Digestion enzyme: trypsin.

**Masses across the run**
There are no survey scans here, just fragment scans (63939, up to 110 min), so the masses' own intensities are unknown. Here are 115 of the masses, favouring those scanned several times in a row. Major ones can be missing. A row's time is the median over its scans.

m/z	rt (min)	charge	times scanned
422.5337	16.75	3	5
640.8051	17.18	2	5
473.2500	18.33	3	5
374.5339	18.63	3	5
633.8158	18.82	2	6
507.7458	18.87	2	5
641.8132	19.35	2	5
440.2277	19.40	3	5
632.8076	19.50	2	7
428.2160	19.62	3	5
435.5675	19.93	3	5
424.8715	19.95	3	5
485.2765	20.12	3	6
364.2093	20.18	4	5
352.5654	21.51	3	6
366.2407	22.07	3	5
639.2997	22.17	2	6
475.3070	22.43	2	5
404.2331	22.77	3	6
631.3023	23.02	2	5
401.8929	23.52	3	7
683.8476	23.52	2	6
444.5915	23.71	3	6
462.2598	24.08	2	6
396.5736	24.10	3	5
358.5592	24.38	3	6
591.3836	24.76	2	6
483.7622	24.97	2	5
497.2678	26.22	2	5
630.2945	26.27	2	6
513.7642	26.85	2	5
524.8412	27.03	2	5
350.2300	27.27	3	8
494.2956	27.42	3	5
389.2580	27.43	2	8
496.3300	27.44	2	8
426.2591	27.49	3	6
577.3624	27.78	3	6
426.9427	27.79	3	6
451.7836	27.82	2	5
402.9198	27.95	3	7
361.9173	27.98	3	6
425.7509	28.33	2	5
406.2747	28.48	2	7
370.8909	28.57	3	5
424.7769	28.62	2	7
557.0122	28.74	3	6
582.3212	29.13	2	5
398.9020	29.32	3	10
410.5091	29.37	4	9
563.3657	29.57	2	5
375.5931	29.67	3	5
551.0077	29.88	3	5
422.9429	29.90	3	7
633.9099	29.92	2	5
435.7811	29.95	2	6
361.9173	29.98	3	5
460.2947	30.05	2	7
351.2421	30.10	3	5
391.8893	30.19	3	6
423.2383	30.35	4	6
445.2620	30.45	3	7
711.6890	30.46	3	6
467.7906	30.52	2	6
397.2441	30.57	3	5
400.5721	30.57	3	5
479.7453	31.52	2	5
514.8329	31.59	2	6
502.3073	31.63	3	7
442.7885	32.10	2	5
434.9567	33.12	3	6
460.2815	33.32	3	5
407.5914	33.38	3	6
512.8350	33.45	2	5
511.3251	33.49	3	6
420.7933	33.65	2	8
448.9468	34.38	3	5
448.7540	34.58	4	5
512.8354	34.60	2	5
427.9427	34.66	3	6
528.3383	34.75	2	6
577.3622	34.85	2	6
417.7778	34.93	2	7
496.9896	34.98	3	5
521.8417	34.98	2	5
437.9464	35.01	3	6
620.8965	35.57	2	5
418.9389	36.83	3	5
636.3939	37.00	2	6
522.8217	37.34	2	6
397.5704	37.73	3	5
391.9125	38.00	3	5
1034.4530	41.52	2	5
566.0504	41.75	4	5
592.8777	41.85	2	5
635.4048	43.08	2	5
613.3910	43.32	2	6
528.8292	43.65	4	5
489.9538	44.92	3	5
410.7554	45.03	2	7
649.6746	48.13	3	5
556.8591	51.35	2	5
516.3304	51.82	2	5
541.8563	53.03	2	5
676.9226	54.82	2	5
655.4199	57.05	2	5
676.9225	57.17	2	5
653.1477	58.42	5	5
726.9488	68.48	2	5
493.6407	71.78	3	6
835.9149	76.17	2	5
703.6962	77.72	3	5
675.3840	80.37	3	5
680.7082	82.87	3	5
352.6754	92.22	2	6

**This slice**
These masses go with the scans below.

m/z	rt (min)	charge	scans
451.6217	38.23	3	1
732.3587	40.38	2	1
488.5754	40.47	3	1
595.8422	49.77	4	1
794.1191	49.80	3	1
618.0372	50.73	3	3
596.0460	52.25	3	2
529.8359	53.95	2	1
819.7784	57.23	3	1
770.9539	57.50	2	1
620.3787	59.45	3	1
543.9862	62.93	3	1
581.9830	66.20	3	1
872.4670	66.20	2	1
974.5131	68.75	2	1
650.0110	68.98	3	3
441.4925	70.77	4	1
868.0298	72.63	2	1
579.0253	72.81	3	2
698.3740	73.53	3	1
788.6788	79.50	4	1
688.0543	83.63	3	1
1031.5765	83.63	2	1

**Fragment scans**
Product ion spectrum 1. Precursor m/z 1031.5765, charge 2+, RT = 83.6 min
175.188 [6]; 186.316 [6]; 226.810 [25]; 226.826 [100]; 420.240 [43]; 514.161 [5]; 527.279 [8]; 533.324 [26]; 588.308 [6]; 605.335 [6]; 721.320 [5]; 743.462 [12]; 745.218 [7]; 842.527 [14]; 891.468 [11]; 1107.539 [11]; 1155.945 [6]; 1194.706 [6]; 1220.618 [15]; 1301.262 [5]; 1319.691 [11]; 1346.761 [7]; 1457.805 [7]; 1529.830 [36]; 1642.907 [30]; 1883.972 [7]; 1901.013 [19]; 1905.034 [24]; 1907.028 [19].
Hits:
1) (tmtpro)-DLPLVLSESAQPIGYR (90%)
Annotation: 605.335 [y5+], 891.468 [y8+], 1107.539 [y10+], 1220.618 [y11+], 1319.691 [y12+], 1529.830 [y14+], 1642.907 [y15+], 420.240 [b1+], 533.324 [b2+], 743.462 [b4+], 842.527 [b5+], 1457.805 [b11+], 588.308 [y5-NH3+]

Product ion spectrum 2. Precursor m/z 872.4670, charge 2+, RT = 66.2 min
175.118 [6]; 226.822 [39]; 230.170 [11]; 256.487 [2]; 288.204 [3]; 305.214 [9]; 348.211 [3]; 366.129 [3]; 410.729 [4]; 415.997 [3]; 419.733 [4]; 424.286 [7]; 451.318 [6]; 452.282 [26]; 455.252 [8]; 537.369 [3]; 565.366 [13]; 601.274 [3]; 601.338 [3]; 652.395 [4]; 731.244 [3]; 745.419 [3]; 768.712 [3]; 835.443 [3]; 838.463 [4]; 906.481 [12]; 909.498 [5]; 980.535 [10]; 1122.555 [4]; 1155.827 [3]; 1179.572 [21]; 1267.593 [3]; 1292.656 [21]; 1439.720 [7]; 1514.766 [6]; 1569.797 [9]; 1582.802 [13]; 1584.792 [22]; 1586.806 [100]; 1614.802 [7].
Hits:
1) (tmtpro)-FIGSEAAYAQNIR (99%)
Annotation: 175.118 [y1+], 288.204 [y2+], 601.338 [y5+], 835.443 [y7+], 906.481 [y8+], 1122.555 [y10+], 1179.572 [y11+], 1292.656 [y12+], 452.282 [b1+], 565.366 [b2+], 838.463 [b5+], 909.498 [b6+], 980.535 [b7+], 1569.797 [b12+], 1439.720 [b11-NH3+], 424.286 [a1+], 537.369 [a2+], 305.214 [cleaved tag]

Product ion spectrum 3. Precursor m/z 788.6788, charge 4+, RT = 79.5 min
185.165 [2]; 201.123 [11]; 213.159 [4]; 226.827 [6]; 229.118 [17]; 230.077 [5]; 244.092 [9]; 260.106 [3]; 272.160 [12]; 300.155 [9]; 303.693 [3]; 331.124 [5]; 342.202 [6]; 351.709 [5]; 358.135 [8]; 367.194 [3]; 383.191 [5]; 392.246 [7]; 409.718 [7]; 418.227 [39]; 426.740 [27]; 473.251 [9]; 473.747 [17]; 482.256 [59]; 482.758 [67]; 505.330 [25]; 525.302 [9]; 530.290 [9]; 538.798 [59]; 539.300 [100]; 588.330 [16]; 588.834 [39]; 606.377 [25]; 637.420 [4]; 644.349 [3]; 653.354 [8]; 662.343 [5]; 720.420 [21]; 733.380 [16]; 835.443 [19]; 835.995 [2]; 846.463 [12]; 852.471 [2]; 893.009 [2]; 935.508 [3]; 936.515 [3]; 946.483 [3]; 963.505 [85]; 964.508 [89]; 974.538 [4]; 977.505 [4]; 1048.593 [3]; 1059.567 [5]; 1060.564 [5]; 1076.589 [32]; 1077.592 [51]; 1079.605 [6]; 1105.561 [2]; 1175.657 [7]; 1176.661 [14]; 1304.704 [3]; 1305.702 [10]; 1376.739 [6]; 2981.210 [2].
Hits:
1) (tmtpro)-NAGDAIMQVYDGTK(tmtpro)PMDVVSK(tmtpro) (90%)
Annotation: 637.420 [y3+], 1079.605 [y7+], 893.009 [y11++], 974.538 [y12++], 662.343 [b4+], 733.380 [b5+], 846.463 [b6+], 977.505 [b7+], 1105.561 [b8+], 530.290 [b3-NH3+]

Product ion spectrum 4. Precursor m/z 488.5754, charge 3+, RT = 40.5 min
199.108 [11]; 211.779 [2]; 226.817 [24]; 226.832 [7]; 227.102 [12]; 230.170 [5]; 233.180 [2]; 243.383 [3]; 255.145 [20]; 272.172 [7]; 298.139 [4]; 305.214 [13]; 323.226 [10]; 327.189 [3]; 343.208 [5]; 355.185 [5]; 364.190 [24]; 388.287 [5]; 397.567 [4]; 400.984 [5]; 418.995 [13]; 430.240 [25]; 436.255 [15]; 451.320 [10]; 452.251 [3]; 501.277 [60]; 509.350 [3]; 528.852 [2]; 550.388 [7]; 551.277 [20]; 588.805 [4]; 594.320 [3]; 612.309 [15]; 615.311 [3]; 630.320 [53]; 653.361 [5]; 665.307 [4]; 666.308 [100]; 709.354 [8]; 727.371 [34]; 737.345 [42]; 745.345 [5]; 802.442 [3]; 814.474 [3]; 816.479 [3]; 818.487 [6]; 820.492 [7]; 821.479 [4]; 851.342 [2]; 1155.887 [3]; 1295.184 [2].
Hits:
1) (tmtpro)-MDDAPEASAPR (99%)
Annotation: 272.172 [y2+], 343.208 [y3+], 430.240 [y4+], 501.277 [y5+], 630.320 [y6+], 727.371 [y7+], 364.190 [y7++], 436.255 [b1+], 551.277 [b2+], 666.308 [b3+], 737.345 [b4+], 255.145 [y2-NH3+], 612.309 [y6-H2O+], 355.185 [y7-H2O++], 709.354 [a4+], 199.108 [PE-CO internal], 227.102 [PE internal], 298.139 [APE internal], 305.214 [cleaved tag]

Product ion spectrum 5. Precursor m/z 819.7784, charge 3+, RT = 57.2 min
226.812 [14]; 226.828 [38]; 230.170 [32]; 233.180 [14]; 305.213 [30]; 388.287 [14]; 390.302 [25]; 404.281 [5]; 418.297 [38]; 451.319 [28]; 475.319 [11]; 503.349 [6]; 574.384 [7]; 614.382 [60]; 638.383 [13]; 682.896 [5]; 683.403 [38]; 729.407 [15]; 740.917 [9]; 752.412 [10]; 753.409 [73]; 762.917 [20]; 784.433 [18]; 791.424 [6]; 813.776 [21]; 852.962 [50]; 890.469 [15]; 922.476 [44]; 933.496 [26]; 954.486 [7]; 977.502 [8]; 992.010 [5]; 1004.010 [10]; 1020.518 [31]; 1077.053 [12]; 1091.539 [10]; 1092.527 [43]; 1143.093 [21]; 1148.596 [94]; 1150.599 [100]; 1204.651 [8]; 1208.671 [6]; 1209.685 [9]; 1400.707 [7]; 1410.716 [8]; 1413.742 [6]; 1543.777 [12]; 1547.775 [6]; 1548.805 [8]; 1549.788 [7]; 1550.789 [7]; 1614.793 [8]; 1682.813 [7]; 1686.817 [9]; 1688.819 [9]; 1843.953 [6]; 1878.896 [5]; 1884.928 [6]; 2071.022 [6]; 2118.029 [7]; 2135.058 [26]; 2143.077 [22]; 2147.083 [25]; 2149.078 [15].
Hits:
1) (tmtpro)-IGYDHSDK(tmtpro)GFDYK(tmtpro) (99%)
Annotation: 451.319 [y1+], 614.382 [y2+], 729.407 [y3+], 933.496 [y5+], 683.403 [y6++], 740.917 [y7++], 784.433 [y8++], 852.962 [y9++], 992.010 [y11++], 1020.518 [y12++], 418.297 [b1+], 475.319 [b2+], 638.383 [b3+], 753.409 [b4+], 890.469 [b5+], 977.502 [b6+], 1092.527 [b7+], 762.917 [b8++], 791.424 [b9++], 1843.953 [b11+], 922.476 [b11++], 1004.010 [b12++], 390.302 [a1+], 813.776 [prec-H2O+++], 305.213 [cleaved tag]

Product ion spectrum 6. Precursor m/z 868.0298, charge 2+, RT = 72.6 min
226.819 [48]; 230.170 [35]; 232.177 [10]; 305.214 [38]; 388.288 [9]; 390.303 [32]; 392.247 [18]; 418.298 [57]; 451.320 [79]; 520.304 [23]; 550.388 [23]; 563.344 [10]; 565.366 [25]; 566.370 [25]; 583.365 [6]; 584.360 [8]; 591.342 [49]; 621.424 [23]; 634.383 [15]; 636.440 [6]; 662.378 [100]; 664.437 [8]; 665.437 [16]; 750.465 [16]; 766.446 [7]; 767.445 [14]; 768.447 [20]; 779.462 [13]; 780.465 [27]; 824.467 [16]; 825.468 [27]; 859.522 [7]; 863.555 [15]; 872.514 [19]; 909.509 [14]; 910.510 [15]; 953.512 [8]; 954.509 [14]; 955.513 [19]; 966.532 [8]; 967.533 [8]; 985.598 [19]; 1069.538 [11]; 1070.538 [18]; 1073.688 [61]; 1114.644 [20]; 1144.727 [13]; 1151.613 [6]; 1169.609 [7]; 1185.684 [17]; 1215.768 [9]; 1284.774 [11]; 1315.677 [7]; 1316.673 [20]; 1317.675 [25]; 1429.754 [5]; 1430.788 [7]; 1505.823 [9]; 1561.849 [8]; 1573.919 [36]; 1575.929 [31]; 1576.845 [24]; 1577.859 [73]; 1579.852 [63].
Hits:
1) (tmtpro)-SQAAPLLEAVK(tmtpro) (99%)
Annotation: 451.320 [y1+], 550.388 [y2+], 621.424 [y3+], 750.465 [y4+], 863.555 [y5+], 1073.688 [y7+], 1144.727 [y8+], 1215.768 [y9+], 392.247 [b1+], 520.304 [b2+], 591.342 [b3+], 662.378 [b4+], 872.514 [b6+], 985.598 [b7+], 1114.644 [b8+], 1185.684 [b9+], 563.344 [a3+], 634.383 [a4+], 859.522 [prec-NH3++], 305.214 [cleaved tag]

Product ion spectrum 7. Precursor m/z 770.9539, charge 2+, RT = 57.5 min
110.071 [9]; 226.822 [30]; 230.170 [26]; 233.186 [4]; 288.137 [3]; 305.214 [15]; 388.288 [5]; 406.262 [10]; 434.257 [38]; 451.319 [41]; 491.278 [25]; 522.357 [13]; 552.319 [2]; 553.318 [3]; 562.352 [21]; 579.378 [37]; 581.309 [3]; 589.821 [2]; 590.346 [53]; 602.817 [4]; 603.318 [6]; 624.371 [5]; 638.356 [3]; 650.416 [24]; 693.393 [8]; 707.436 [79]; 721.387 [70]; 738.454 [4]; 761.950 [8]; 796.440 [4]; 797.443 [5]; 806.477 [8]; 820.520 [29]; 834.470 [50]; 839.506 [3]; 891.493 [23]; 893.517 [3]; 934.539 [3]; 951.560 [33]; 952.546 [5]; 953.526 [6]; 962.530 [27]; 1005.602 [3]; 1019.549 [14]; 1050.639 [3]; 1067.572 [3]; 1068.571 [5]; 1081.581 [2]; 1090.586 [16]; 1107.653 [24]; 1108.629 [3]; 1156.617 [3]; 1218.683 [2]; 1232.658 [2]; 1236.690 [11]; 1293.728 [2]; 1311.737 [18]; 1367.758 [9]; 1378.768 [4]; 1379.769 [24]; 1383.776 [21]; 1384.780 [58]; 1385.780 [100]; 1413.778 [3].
Hits:
1) (tmtpro)-EGVMIGAGAK(tmtpro) (99%)
Annotation: 451.319 [y1+], 522.357 [y2+], 579.378 [y3+], 650.416 [y4+], 707.436 [y5+], 820.520 [y6+], 951.560 [y7+], 1050.639 [y8+], 1107.653 [y9+], 434.257 [b1+], 491.278 [b2+], 590.346 [b3+], 721.387 [b4+], 834.470 [b5+], 891.493 [b6+], 962.530 [b7+], 1019.549 [b8+], 1090.586 [b9+], 934.539 [y7-NH3+], 406.262 [a1+], 562.352 [a3+], 693.393 [a4+], 806.477 [a5+], 761.950 [prec-H2O++], 288.137 [GVM internal], 305.214 [cleaved tag]

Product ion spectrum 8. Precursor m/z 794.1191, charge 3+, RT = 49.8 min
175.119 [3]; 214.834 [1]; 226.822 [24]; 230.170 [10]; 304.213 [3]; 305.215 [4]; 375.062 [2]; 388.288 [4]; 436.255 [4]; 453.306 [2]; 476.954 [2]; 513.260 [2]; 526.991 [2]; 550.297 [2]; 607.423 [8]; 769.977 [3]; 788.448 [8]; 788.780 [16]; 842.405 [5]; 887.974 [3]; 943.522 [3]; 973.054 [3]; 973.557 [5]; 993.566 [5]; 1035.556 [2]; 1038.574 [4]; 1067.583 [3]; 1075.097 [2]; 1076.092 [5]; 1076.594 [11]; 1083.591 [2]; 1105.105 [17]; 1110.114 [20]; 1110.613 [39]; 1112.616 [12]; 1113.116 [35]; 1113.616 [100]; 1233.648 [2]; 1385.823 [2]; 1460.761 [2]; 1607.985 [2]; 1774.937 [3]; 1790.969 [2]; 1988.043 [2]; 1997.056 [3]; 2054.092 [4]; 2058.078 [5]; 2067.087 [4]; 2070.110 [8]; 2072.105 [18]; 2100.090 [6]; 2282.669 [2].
Hits:
1) (tmtpro)-MNYEIK(tmtpro)QEEK(tmtpro)R (90%)
Annotation: 175.119 [y1+], 607.423 [y2+], 304.213 [y2++], 993.566 [y5+], 769.977 [y7++], 973.054 [y10++], 436.255 [b1+], 550.297 [b2+], 842.405 [b4+], 788.448 [prec-NH3+++], 305.215 [cleaved tag], 788.780 [prec-NH3+++ isotope], 973.557 [y10++ isotope]

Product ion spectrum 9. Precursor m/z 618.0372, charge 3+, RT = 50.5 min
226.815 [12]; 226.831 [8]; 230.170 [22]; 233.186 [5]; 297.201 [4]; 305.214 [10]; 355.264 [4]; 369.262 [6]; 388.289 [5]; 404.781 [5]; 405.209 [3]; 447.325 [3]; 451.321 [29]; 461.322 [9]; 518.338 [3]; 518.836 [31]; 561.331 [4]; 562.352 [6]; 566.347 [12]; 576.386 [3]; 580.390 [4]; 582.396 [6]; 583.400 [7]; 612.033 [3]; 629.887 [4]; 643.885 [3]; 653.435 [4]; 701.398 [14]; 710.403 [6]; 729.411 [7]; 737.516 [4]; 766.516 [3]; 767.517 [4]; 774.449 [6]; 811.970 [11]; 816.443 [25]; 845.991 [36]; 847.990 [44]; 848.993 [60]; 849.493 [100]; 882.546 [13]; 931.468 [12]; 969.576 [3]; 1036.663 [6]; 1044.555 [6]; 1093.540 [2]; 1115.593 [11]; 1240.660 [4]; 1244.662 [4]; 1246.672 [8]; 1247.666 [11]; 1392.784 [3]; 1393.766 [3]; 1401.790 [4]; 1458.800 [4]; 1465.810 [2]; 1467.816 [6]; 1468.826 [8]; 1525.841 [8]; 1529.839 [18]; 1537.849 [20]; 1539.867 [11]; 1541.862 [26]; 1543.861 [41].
Hits:
1) (tmtpro)-K(tmtpro)ALDSYDK(tmtpro) (99%)
Annotation: 451.321 [y1+], 566.347 [y2+], 729.411 [y3+], 816.443 [y4+], 931.468 [y5+], 1044.555 [y6+], 1115.593 [y7+], 737.516 [b1+], 369.262 [b1++], 404.781 [b2++], 461.322 [b3++], 1036.663 [b4+], 518.836 [b4++], 562.352 [b5++], 643.885 [b6++], 1401.790 [b7+], 701.398 [b7++], 612.033 [prec-H2O+++], 305.214 [cleaved tag]

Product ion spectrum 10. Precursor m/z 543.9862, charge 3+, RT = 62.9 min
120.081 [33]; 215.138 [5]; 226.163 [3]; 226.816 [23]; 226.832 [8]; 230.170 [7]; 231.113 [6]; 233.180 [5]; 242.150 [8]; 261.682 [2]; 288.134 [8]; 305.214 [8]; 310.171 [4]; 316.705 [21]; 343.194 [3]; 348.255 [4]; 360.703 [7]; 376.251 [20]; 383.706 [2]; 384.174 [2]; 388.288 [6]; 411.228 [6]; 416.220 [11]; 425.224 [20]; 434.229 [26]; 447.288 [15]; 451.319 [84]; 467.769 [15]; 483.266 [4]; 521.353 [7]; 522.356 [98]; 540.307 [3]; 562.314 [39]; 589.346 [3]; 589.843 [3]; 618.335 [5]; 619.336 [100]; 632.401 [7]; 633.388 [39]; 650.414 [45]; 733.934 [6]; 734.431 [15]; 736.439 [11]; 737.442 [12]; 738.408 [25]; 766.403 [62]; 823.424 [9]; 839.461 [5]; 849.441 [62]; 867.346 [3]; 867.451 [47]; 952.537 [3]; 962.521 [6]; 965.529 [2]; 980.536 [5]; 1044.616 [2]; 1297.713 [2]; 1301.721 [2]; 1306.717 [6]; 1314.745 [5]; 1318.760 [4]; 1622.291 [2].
Hits:
1) (tmtpro)-AADGFTLQAK(tmtpro) (99%)
Annotation: 451.319 [y1+], 226.163 [y1++], 522.356 [y2+], 261.682 [y2++], 650.414 [y3+], 376.251 [b1+], 447.288 [b2+], 562.314 [b3+], 619.336 [b4+], 766.403 [b5+], 867.451 [b6+], 980.536 [b7+], 632.401 [y3-H2O+], 633.388 [y3-NH3+], 849.441 [b6-H2O+], 962.521 [b7-H2O+], 348.255 [a1+], 738.408 [a5+], 839.461 [a6+], 952.537 [a7+], 215.138 [TL internal], 242.150 [LQ internal], 343.194 [TLQ internal], 120.081 [Imm-F], 305.214 [cleaved tag]

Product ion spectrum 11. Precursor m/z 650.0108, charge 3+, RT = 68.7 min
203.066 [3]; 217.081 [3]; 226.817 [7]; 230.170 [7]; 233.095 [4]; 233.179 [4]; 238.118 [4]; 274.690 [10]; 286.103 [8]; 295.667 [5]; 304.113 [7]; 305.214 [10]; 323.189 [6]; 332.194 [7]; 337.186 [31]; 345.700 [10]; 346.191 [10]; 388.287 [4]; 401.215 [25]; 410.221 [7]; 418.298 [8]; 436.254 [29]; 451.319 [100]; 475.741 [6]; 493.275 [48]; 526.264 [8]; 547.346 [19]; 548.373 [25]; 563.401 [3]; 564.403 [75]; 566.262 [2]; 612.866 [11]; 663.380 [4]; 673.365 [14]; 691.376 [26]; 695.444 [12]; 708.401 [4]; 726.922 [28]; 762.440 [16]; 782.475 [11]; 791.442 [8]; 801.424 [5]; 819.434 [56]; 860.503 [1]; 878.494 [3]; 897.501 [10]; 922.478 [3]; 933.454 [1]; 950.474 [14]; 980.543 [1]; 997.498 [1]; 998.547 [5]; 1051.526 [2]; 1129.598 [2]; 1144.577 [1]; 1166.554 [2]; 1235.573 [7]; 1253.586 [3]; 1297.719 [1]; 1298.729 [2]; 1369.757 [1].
Hits:
1) (tmtpro)-MGPTQMTDSMIK(tmtpro) (99%)
Annotation: 451.319 [y1+], 564.403 [y2+], 695.444 [y3+], 782.475 [y4+], 897.501 [y5+], 998.547 [y6+], 1129.598 [y7+], 436.254 [b1+], 493.275 [b2+], 691.376 [b4+], 819.434 [b5+], 950.474 [b6+], 1051.526 [b7+], 1166.554 [b8+], 1253.586 [b9+], 980.543 [y6-H2O+], 673.365 [b4-H2O+], 801.424 [b5-H2O+], 933.454 [b6-NH3+], 1235.573 [b9-H2O+], 663.380 [a4+], 791.442 [a5+], 922.478 [a6+], 203.066 [DS internal], 217.081 [TD internal], 233.095 [MT internal], 286.103 [TDS-H2O internal], 304.113 [TDS internal], 305.214 [cleaved tag]

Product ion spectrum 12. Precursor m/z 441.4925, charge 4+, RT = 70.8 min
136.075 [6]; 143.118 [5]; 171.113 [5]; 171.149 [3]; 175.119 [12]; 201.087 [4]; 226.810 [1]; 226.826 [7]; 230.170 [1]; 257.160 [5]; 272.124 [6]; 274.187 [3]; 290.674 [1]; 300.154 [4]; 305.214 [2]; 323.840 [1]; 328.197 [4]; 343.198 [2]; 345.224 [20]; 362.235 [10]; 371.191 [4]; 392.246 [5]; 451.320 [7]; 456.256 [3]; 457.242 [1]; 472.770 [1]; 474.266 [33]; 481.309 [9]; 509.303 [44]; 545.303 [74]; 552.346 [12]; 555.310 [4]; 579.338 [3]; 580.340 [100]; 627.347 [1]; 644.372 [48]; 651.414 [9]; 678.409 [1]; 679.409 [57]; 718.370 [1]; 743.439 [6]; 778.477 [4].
Hits: no reliable match

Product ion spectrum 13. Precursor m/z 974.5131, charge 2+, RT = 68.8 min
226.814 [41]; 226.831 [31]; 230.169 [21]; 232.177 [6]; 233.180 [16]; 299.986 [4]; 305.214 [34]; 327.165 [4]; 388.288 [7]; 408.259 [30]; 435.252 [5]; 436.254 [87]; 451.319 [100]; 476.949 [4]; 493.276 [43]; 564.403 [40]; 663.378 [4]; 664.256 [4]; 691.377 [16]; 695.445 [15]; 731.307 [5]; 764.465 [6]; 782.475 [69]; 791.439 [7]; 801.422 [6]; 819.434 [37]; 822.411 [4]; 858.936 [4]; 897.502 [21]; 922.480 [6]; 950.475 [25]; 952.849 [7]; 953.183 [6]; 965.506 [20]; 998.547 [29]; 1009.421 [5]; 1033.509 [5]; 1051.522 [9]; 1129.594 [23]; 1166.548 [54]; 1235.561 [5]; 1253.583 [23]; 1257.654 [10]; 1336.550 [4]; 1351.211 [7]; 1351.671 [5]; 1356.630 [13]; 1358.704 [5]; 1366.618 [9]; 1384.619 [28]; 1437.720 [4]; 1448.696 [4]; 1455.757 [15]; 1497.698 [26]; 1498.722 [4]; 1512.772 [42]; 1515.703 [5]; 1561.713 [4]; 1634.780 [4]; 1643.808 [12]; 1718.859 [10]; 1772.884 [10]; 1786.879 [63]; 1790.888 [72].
The same neutral mass as scan 11, in a different charge state and at about the same time. Shared peaks include scan 11's b9+, y1+, y2+, y3+, y4+, y5+, y6+ and y7+.
Hits:
1) (tmtpro)-MGPTQMTDSMIK(tmtpro) (99%)
Annotation: 451.319 [y1+], 564.403 [y2+], 695.445 [y3+], 782.475 [y4+], 897.502 [y5+], 998.547 [y6+], 1129.594 [y7+], 1257.654 [y8+], 1358.704 [y9+], 1455.757 [y10+], 1512.772 [y11+], 436.254 [b1+], 493.276 [b2+], 691.377 [b4+], 819.434 [b5+], 950.475 [b6+], 1051.522 [b7+], 1166.548 [b8+], 1253.583 [b9+], 1384.619 [b10+], 1497.698 [b11+], 764.465 [y4-H2O+], 801.422 [b5-H2O+], 1033.509 [b7-H2O+], 1235.561 [b9-H2O+], 1366.618 [b10-H2O+], 408.259 [a1+], 663.378 [a4+], 791.439 [a5+], 922.480 [a6+], 1356.630 [a10+], 965.506 [prec-H2O++], 327.165 [PTQ internal], 305.214 [cleaved tag]

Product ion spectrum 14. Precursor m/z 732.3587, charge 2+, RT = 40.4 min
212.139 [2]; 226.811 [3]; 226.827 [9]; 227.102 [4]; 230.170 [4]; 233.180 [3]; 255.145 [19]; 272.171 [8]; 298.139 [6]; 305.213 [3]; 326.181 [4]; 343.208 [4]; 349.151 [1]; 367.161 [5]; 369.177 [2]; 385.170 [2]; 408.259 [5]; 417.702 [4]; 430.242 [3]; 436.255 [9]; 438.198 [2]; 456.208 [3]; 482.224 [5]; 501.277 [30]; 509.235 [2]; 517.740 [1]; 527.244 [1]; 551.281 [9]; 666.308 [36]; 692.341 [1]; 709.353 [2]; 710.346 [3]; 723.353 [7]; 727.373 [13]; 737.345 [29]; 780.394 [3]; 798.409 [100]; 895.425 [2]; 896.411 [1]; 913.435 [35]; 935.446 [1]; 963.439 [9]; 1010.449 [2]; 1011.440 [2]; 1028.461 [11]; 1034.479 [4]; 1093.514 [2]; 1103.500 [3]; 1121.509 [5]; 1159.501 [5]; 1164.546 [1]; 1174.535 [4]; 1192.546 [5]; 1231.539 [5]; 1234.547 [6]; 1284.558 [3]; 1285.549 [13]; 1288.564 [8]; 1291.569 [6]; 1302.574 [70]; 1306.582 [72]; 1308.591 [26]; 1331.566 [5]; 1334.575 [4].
The same neutral mass as scan 4, in a different charge state and at about the same time. The peaks in common include scan 4's b2+, b3+, b4+, y2+, y3+, y4+, y5+ and y7+.
Hits:
1) (tmtpro)-MDDAPEASAPR (99%)
Annotation: 272.171 [y2+], 343.208 [y3+], 430.242 [y4+], 501.277 [y5+], 727.373 [y7+], 798.409 [y8+], 913.435 [y9+], 1028.461 [y10+], 436.255 [b1+], 551.281 [b2+], 666.308 [b3+], 737.345 [b4+], 963.439 [b6+], 1034.479 [b7+], 1121.509 [b8+], 1192.546 [b9+], 255.145 [y2-NH3+], 326.181 [y3-NH3+], 710.346 [y7-NH3+], 780.394 [y8-H2O+], 895.425 [y9-H2O+], 896.411 [y9-NH3+], 1010.449 [y10-H2O+], 1011.440 [y10-NH3+], 1103.500 [b8-H2O+], 1174.535 [b9-H2O+], 408.259 [a1+], 709.353 [a4+], 935.446 [a6+], 1093.514 [a8+], 1164.546 [a9+], 723.353 [prec-H2O++], 227.102 [PE internal], 298.139 [APE internal], 369.177 [APEA internal], 385.170 [PEAS internal], 456.208 [PEASA internal], 305.213 [cleaved tag]

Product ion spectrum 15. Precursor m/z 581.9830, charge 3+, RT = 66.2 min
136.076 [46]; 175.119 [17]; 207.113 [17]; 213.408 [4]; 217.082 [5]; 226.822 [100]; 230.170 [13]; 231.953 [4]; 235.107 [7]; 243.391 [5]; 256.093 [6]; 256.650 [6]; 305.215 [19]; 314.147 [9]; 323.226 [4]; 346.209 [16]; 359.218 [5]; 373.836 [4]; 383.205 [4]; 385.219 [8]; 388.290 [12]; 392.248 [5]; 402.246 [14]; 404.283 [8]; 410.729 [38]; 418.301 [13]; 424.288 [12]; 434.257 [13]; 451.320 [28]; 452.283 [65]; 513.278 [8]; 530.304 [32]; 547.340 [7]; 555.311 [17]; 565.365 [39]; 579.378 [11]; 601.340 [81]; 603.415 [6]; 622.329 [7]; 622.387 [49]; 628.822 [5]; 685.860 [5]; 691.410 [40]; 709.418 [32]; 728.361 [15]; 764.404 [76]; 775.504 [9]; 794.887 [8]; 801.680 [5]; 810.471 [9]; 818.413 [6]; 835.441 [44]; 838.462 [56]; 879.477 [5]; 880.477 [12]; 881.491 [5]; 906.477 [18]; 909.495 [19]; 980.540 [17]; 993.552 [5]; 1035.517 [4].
The same neutral mass as scan 2, in a different charge state and at about the same time. Shared peaks include that scan's b2+, b5+, b6+, b7+, y1+, y5+, y7+ and y8+.
Hits:
1) (tmtpro)-FIGSEAAYAQNIR (99%)
Annotation: 175.119 [y1+], 402.246 [y3+], 530.304 [y4+], 601.340 [y5+], 764.404 [y6+], 835.441 [y7+], 906.477 [y8+], 1035.517 [y9+], 452.283 [b1+], 565.365 [b2+], 622.387 [b3+], 709.418 [b4+], 838.462 [b5+], 909.495 [b6+], 980.540 [b7+], 385.219 [y3-NH3+], 513.278 [y4-NH3+], 818.413 [y7-NH3+], 691.410 [b4-H2O+], 424.288 [a1+], 810.471 [a5+], 207.113 [AY-CO internal], 217.082 [SE internal], 235.107 [AY internal], 314.147 [AQN internal], 136.076 [Imm-Y], 305.215 [cleaved tag]

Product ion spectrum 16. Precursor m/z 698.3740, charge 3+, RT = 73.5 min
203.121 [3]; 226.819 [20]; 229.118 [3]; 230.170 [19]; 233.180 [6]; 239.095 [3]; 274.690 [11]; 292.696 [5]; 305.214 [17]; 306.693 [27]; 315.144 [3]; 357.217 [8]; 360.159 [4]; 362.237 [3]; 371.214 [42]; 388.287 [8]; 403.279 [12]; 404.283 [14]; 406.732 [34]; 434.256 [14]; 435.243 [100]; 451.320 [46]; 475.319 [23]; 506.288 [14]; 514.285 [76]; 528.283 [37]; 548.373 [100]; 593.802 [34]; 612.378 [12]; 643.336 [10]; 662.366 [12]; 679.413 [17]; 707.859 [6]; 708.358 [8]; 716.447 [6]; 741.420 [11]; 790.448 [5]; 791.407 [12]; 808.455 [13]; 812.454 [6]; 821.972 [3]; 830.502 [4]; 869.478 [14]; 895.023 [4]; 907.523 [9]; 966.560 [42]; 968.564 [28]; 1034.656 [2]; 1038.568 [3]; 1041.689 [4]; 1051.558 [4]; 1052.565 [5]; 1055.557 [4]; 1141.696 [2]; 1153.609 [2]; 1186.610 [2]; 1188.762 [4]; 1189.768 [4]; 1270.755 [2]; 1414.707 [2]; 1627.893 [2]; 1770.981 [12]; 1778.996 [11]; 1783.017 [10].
Hits:
1) (tmtpro)-GLHEAGWMVEMPK(tmtpro) (99%)
Annotation: 451.320 [y1+], 548.373 [y2+], 274.690 [y2++], 679.413 [y3+], 808.455 [y4+], 907.523 [y5+], 1038.568 [y6+], 362.237 [b1+], 475.319 [b2+], 612.378 [b3+], 306.693 [b3++], 741.420 [b4+], 371.214 [b4++], 812.454 [b5+], 406.732 [b5++], 869.478 [b6+], 435.243 [b6++], 1055.557 [b7+], 528.283 [b7++], 593.802 [b8++], 643.336 [b9++], 1414.707 [b10+], 707.859 [b10++], 790.448 [y4-H2O+], 229.118 [VE internal], 315.144 [AGW internal], 360.159 [MVE internal], 305.214 [cleaved tag], 708.358 [b10++ isotope]
Likely interfering peptide: (tmtpro)-EIDEIFTGK(tmtpro)K(tmtpro)/3 at m/z 698.09, with 662.366 [b3+], 791.407 [b4+], 1041.689 [y4+], 1051.558 [b6+], 1188.762 [y5+]

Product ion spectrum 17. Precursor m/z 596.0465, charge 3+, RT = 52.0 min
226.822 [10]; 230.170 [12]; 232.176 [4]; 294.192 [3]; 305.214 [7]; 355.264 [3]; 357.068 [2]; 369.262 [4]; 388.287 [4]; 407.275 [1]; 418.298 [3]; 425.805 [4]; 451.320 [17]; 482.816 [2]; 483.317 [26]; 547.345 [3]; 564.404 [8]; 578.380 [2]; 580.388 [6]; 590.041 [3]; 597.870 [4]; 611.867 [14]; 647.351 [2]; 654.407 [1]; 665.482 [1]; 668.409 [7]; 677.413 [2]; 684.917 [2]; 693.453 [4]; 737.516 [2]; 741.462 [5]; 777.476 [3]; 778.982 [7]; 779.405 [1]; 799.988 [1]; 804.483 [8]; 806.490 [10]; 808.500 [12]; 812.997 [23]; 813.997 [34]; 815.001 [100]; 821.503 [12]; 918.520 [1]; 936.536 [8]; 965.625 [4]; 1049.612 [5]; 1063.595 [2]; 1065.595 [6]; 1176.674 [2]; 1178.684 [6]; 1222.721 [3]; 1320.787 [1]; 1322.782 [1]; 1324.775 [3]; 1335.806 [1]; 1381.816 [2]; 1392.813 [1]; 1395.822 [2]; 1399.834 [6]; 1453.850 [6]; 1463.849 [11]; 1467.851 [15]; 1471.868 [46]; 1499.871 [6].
Hits:
1) (tmtpro)-K(tmtpro)IDQEIK(tmtpro) (99%)
Annotation: 451.320 [y1+], 564.404 [y2+], 693.453 [y3+], 821.503 [y4+], 936.536 [y5+], 1049.612 [y6+], 737.516 [b1+], 369.262 [b1++], 425.805 [b2++], 965.625 [b3+], 483.317 [b3++], 547.345 [b4++], 1222.721 [b5+], 611.867 [b5++], 1335.806 [b6+], 668.409 [b6++], 804.483 [y4-NH3+], 918.520 [y5-H2O+], 590.041 [prec-H2O+++], 305.214 [cleaved tag]

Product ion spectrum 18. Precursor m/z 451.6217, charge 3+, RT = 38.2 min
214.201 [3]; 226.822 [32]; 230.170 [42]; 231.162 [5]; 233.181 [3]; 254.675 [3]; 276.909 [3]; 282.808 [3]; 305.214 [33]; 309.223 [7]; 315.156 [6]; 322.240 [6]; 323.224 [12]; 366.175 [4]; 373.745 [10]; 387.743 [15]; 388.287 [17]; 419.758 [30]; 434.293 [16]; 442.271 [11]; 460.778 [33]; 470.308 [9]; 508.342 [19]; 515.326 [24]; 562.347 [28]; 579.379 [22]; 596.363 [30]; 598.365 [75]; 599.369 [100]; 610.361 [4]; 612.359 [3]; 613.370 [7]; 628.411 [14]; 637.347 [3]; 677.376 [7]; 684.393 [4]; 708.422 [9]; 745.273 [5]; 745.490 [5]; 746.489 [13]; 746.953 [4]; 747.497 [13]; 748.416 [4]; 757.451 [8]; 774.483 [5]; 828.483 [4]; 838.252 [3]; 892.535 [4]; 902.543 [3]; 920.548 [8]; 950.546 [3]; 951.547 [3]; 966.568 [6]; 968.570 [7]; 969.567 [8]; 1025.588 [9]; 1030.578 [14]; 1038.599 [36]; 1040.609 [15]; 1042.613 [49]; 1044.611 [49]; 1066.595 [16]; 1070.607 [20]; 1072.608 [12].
Hits:
1) (tmtpro)-RALEAGK(tmtpro) (95%)
Annotation: 508.342 [y2+], 254.675 [y2++], 579.379 [y3+], 708.422 [y4+], 892.535 [y6+], 231.162 [b1++], 323.224 [b3++], 774.483 [b4+], 387.743 [b4++], 902.543 [b6+], 434.293 [y1-NH3+], 562.347 [y3-NH3+], 515.326 [b2-NH3+], 628.411 [b3-NH3+], 757.451 [b4-NH3+], 828.483 [b5-NH3+], 746.489 [a4+], 305.214 [cleaved tag]

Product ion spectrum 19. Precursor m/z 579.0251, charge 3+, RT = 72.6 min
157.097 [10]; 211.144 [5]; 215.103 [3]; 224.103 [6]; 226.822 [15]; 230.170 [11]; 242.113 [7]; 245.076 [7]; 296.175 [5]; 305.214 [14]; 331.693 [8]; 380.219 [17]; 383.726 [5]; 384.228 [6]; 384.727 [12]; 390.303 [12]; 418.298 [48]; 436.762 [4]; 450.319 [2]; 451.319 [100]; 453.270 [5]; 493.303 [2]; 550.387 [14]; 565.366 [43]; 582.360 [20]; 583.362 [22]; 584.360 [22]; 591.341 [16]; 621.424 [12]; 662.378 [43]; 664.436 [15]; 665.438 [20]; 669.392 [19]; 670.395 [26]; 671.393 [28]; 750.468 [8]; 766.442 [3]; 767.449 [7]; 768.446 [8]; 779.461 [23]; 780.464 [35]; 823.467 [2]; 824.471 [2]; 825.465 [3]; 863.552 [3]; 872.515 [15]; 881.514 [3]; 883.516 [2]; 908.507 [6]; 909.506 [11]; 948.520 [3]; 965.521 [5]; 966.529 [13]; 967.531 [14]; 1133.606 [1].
Same neutral mass as scan 6, at another charge and at about the same time. The peaks in common include that scan's b3+, b4+, b6+, y1+, y2+, y3+, y4+ and y5+.
Hits:
1) (tmtpro)-SQAAPLLEAVK(tmtpro) (99%)
Annotation: 451.319 [y1+], 550.387 [y2+], 621.424 [y3+], 750.468 [y4+], 863.552 [y5+], 591.341 [b3+], 662.378 [b4+], 872.515 [b6+], 453.270 [PLLE internal], 305.214 [cleaved tag]
Likely interfering peptide: (tmtpro)-IFVDEGPSMK(tmtpro)/3 at m/z 577.66, with 565.366 [b2+], 582.360 [y2+], 664.436 [b3+], 669.392 [y3+], 766.442 [y4+], 779.461 [b4+], 823.467 [y5+], 908.507 [b5+], 965.521 [b6+]

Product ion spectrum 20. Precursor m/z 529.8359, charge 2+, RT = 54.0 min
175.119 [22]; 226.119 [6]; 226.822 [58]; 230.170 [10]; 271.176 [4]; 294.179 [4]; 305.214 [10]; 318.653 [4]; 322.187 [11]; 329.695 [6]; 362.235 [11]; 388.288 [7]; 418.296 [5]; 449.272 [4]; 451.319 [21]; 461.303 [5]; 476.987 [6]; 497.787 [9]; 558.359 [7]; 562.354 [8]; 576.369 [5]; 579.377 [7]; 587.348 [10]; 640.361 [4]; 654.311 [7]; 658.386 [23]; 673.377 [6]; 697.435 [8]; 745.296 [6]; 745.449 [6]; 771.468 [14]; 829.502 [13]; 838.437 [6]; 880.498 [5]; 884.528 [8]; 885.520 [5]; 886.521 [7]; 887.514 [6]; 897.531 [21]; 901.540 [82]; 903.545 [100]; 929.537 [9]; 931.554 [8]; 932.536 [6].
Hits:
1) (tmtpro)-GPQALLR (75%)
Annotation: 175.119 [y1+], 697.435 [y6+], 362.235 [b1+], 587.348 [b3+], 658.386 [b4+], 771.468 [b5+], 271.176 [y2-NH3+], 305.214 [cleaved tag]

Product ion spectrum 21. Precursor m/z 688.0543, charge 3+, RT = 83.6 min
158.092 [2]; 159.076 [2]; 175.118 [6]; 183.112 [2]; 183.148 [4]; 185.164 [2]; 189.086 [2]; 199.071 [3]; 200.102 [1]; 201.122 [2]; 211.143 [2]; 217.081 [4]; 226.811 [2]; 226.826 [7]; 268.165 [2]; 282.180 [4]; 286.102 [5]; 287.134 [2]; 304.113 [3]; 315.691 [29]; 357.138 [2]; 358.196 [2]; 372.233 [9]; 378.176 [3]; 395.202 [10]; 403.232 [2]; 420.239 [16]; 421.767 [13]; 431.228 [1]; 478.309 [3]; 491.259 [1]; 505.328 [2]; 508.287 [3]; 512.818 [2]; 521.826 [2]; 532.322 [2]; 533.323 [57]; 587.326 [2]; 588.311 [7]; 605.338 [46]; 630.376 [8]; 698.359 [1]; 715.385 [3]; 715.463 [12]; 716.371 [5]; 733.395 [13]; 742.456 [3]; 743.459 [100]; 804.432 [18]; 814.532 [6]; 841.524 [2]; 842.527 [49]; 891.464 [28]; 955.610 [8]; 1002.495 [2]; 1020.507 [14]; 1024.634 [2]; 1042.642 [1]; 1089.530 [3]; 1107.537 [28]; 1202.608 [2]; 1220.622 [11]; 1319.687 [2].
The same neutral mass as scan 1, in a different charge state and at about the same time. Recurring here: that scan's b2+, b4+, b5+, y5+, y8+, y10+, y11+ and y12+.
Hits:
1) (tmtpro)-DLPLVLSESAQPIGYR (99%)
Annotation: 175.118 [y1+], 395.202 [y3+], 508.287 [y4+], 605.338 [y5+], 733.395 [y6+], 804.432 [y7+], 891.464 [y8+], 1020.507 [y9+], 1107.537 [y10+], 1220.622 [y11+], 1319.687 [y12+], 420.239 [b1+], 533.323 [b2+], 630.376 [b3+], 743.459 [b4+], 842.527 [b5+], 955.610 [b6+], 1042.642 [b7+], 158.092 [y1-NH3+], 378.176 [y3-NH3+], 491.259 [y4-NH3+], 588.311 [y5-NH3+], 716.371 [y6-NH3+], 1002.495 [y9-H2O+], 1089.530 [y10-H2O+], 1202.608 [y11-H2O+], 1024.634 [b7-H2O+], 505.328 [a2+], 715.463 [a4+], 814.532 [a5+], 159.076 [SA internal], 183.112 [LS-H2O internal], 183.148 [LP-CO internal], 189.086 [SE-CO internal], 199.071 [SE-H2O internal], 200.102 [AQ internal], 201.122 [LS internal], 211.143 [LP internal], 217.081 [SE internal], 268.165 [PIG internal], 286.102 [SES-H2O internal], 287.134 [SAQ internal], 304.113 [SES internal], 431.228 [PIGY internal]

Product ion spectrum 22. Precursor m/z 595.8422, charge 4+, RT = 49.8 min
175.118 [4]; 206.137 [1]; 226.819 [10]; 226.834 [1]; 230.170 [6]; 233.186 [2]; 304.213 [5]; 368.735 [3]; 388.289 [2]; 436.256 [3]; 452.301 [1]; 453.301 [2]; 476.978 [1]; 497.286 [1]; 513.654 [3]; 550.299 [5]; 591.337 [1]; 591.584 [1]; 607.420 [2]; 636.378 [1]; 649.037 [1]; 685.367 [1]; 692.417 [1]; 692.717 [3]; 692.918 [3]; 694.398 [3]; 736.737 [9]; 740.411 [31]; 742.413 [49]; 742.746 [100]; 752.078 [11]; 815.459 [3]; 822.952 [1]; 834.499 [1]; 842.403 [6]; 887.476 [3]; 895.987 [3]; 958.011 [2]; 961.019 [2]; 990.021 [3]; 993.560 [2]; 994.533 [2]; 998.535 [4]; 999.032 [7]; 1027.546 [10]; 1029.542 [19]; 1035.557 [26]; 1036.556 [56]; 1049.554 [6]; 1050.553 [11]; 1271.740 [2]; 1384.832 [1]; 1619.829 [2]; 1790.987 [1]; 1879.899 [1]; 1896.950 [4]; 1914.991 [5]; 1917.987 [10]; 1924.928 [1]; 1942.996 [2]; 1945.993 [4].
Same neutral mass as scan 8, in a different charge state and at about the same time. Shared peaks include scan 8's b1+, b2+, b4+, y1+, y2+, y2++ and y5+.
Hits:
1) (tmtpro)-MNYEIK(tmtpro)QEEK(tmtpro)R (90%)
Annotation: 175.118 [y1+], 607.420 [y2+], 304.213 [y2++], 368.735 [y3++], 993.560 [y5+], 497.286 [y5++], 513.654 [y7+++], 834.499 [y8++], 649.037 [y10+++], 436.256 [b1+], 550.299 [b2+], 842.403 [b4+], 694.398 [b6++], 822.952 [b8++], 887.476 [b9++], 685.367 [a3+], 591.337 [prec-H2O++++], 591.584 [prec-NH3++++]

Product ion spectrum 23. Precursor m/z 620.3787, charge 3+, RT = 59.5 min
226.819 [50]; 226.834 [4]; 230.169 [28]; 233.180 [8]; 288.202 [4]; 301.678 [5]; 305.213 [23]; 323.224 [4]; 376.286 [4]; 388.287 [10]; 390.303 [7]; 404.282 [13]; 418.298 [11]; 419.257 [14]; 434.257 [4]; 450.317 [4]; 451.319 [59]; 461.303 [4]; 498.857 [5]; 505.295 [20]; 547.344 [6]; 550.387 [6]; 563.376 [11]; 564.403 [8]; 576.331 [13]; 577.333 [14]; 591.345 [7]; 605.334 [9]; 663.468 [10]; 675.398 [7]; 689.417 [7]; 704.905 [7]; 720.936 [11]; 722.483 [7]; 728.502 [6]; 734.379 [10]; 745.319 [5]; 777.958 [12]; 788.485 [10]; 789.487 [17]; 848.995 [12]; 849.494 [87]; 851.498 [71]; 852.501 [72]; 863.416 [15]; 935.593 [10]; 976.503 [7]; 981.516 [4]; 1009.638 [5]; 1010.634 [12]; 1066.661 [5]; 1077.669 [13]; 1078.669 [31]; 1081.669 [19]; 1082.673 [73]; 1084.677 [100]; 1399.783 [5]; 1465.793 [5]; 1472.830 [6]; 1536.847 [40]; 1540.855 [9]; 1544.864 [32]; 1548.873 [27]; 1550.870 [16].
Hits:
1) (tmtpro)-NWEEIK(tmtpro)K(tmtpro) (90%)
Annotation: 451.319 [y1+], 498.857 [y3++], 563.376 [y4++], 720.936 [y6++], 419.257 [b1+], 605.334 [b2+], 734.379 [b3+], 863.416 [b4+], 976.503 [b5+], 704.905 [b6++], 577.333 [a2+], 305.213 [cleaved tag]

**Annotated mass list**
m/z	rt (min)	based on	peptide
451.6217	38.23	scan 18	(tmtpro)-RALEAGK(tmtpro)
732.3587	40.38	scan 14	(tmtpro)-MDDAPEASAPR
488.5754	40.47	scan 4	(tmtpro)-MDDAPEASAPR
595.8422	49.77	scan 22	(tmtpro)-MNYEIK(tmtpro)QEEK(tmtpro)R
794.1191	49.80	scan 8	(tmtpro)-MNYEIK(tmtpro)QEEK(tmtpro)R
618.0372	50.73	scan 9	(tmtpro)-K(tmtpro)ALDSYDK(tmtpro)
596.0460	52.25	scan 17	(tmtpro)-K(tmtpro)IDQEIK(tmtpro)
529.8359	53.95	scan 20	(tmtpro)-GPQALLR (uncertain)
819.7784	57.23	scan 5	(tmtpro)-IGYDHSDK(tmtpro)GFDYK(tmtpro)
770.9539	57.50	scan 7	(tmtpro)-EGVMIGAGAK(tmtpro)
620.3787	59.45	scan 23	(tmtpro)-NWEEIK(tmtpro)K(tmtpro)
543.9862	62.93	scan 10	(tmtpro)-AADGFTLQAK(tmtpro)
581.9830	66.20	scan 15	(tmtpro)-FIGSEAAYAQNIR
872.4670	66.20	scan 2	(tmtpro)-FIGSEAAYAQNIR
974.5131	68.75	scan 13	(tmtpro)-MGPTQMTDSMIK(tmtpro)
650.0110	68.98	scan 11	(tmtpro)-MGPTQMTDSMIK(tmtpro)
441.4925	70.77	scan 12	unassigned
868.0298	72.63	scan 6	(tmtpro)-SQAAPLLEAVK(tmtpro)
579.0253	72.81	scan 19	(tmtpro)-SQAAPLLEAVK(tmtpro)
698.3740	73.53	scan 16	(tmtpro)-GLHEAGWMVEMPK(tmtpro)
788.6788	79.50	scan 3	(tmtpro)-NAGDAIMQVYDGTK(tmtpro)PMDVVSK(tmtpro)
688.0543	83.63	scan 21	(tmtpro)-DLPLVLSESAQPIGYR
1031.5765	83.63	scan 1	(tmtpro)-DLPLVLSESAQPIGYR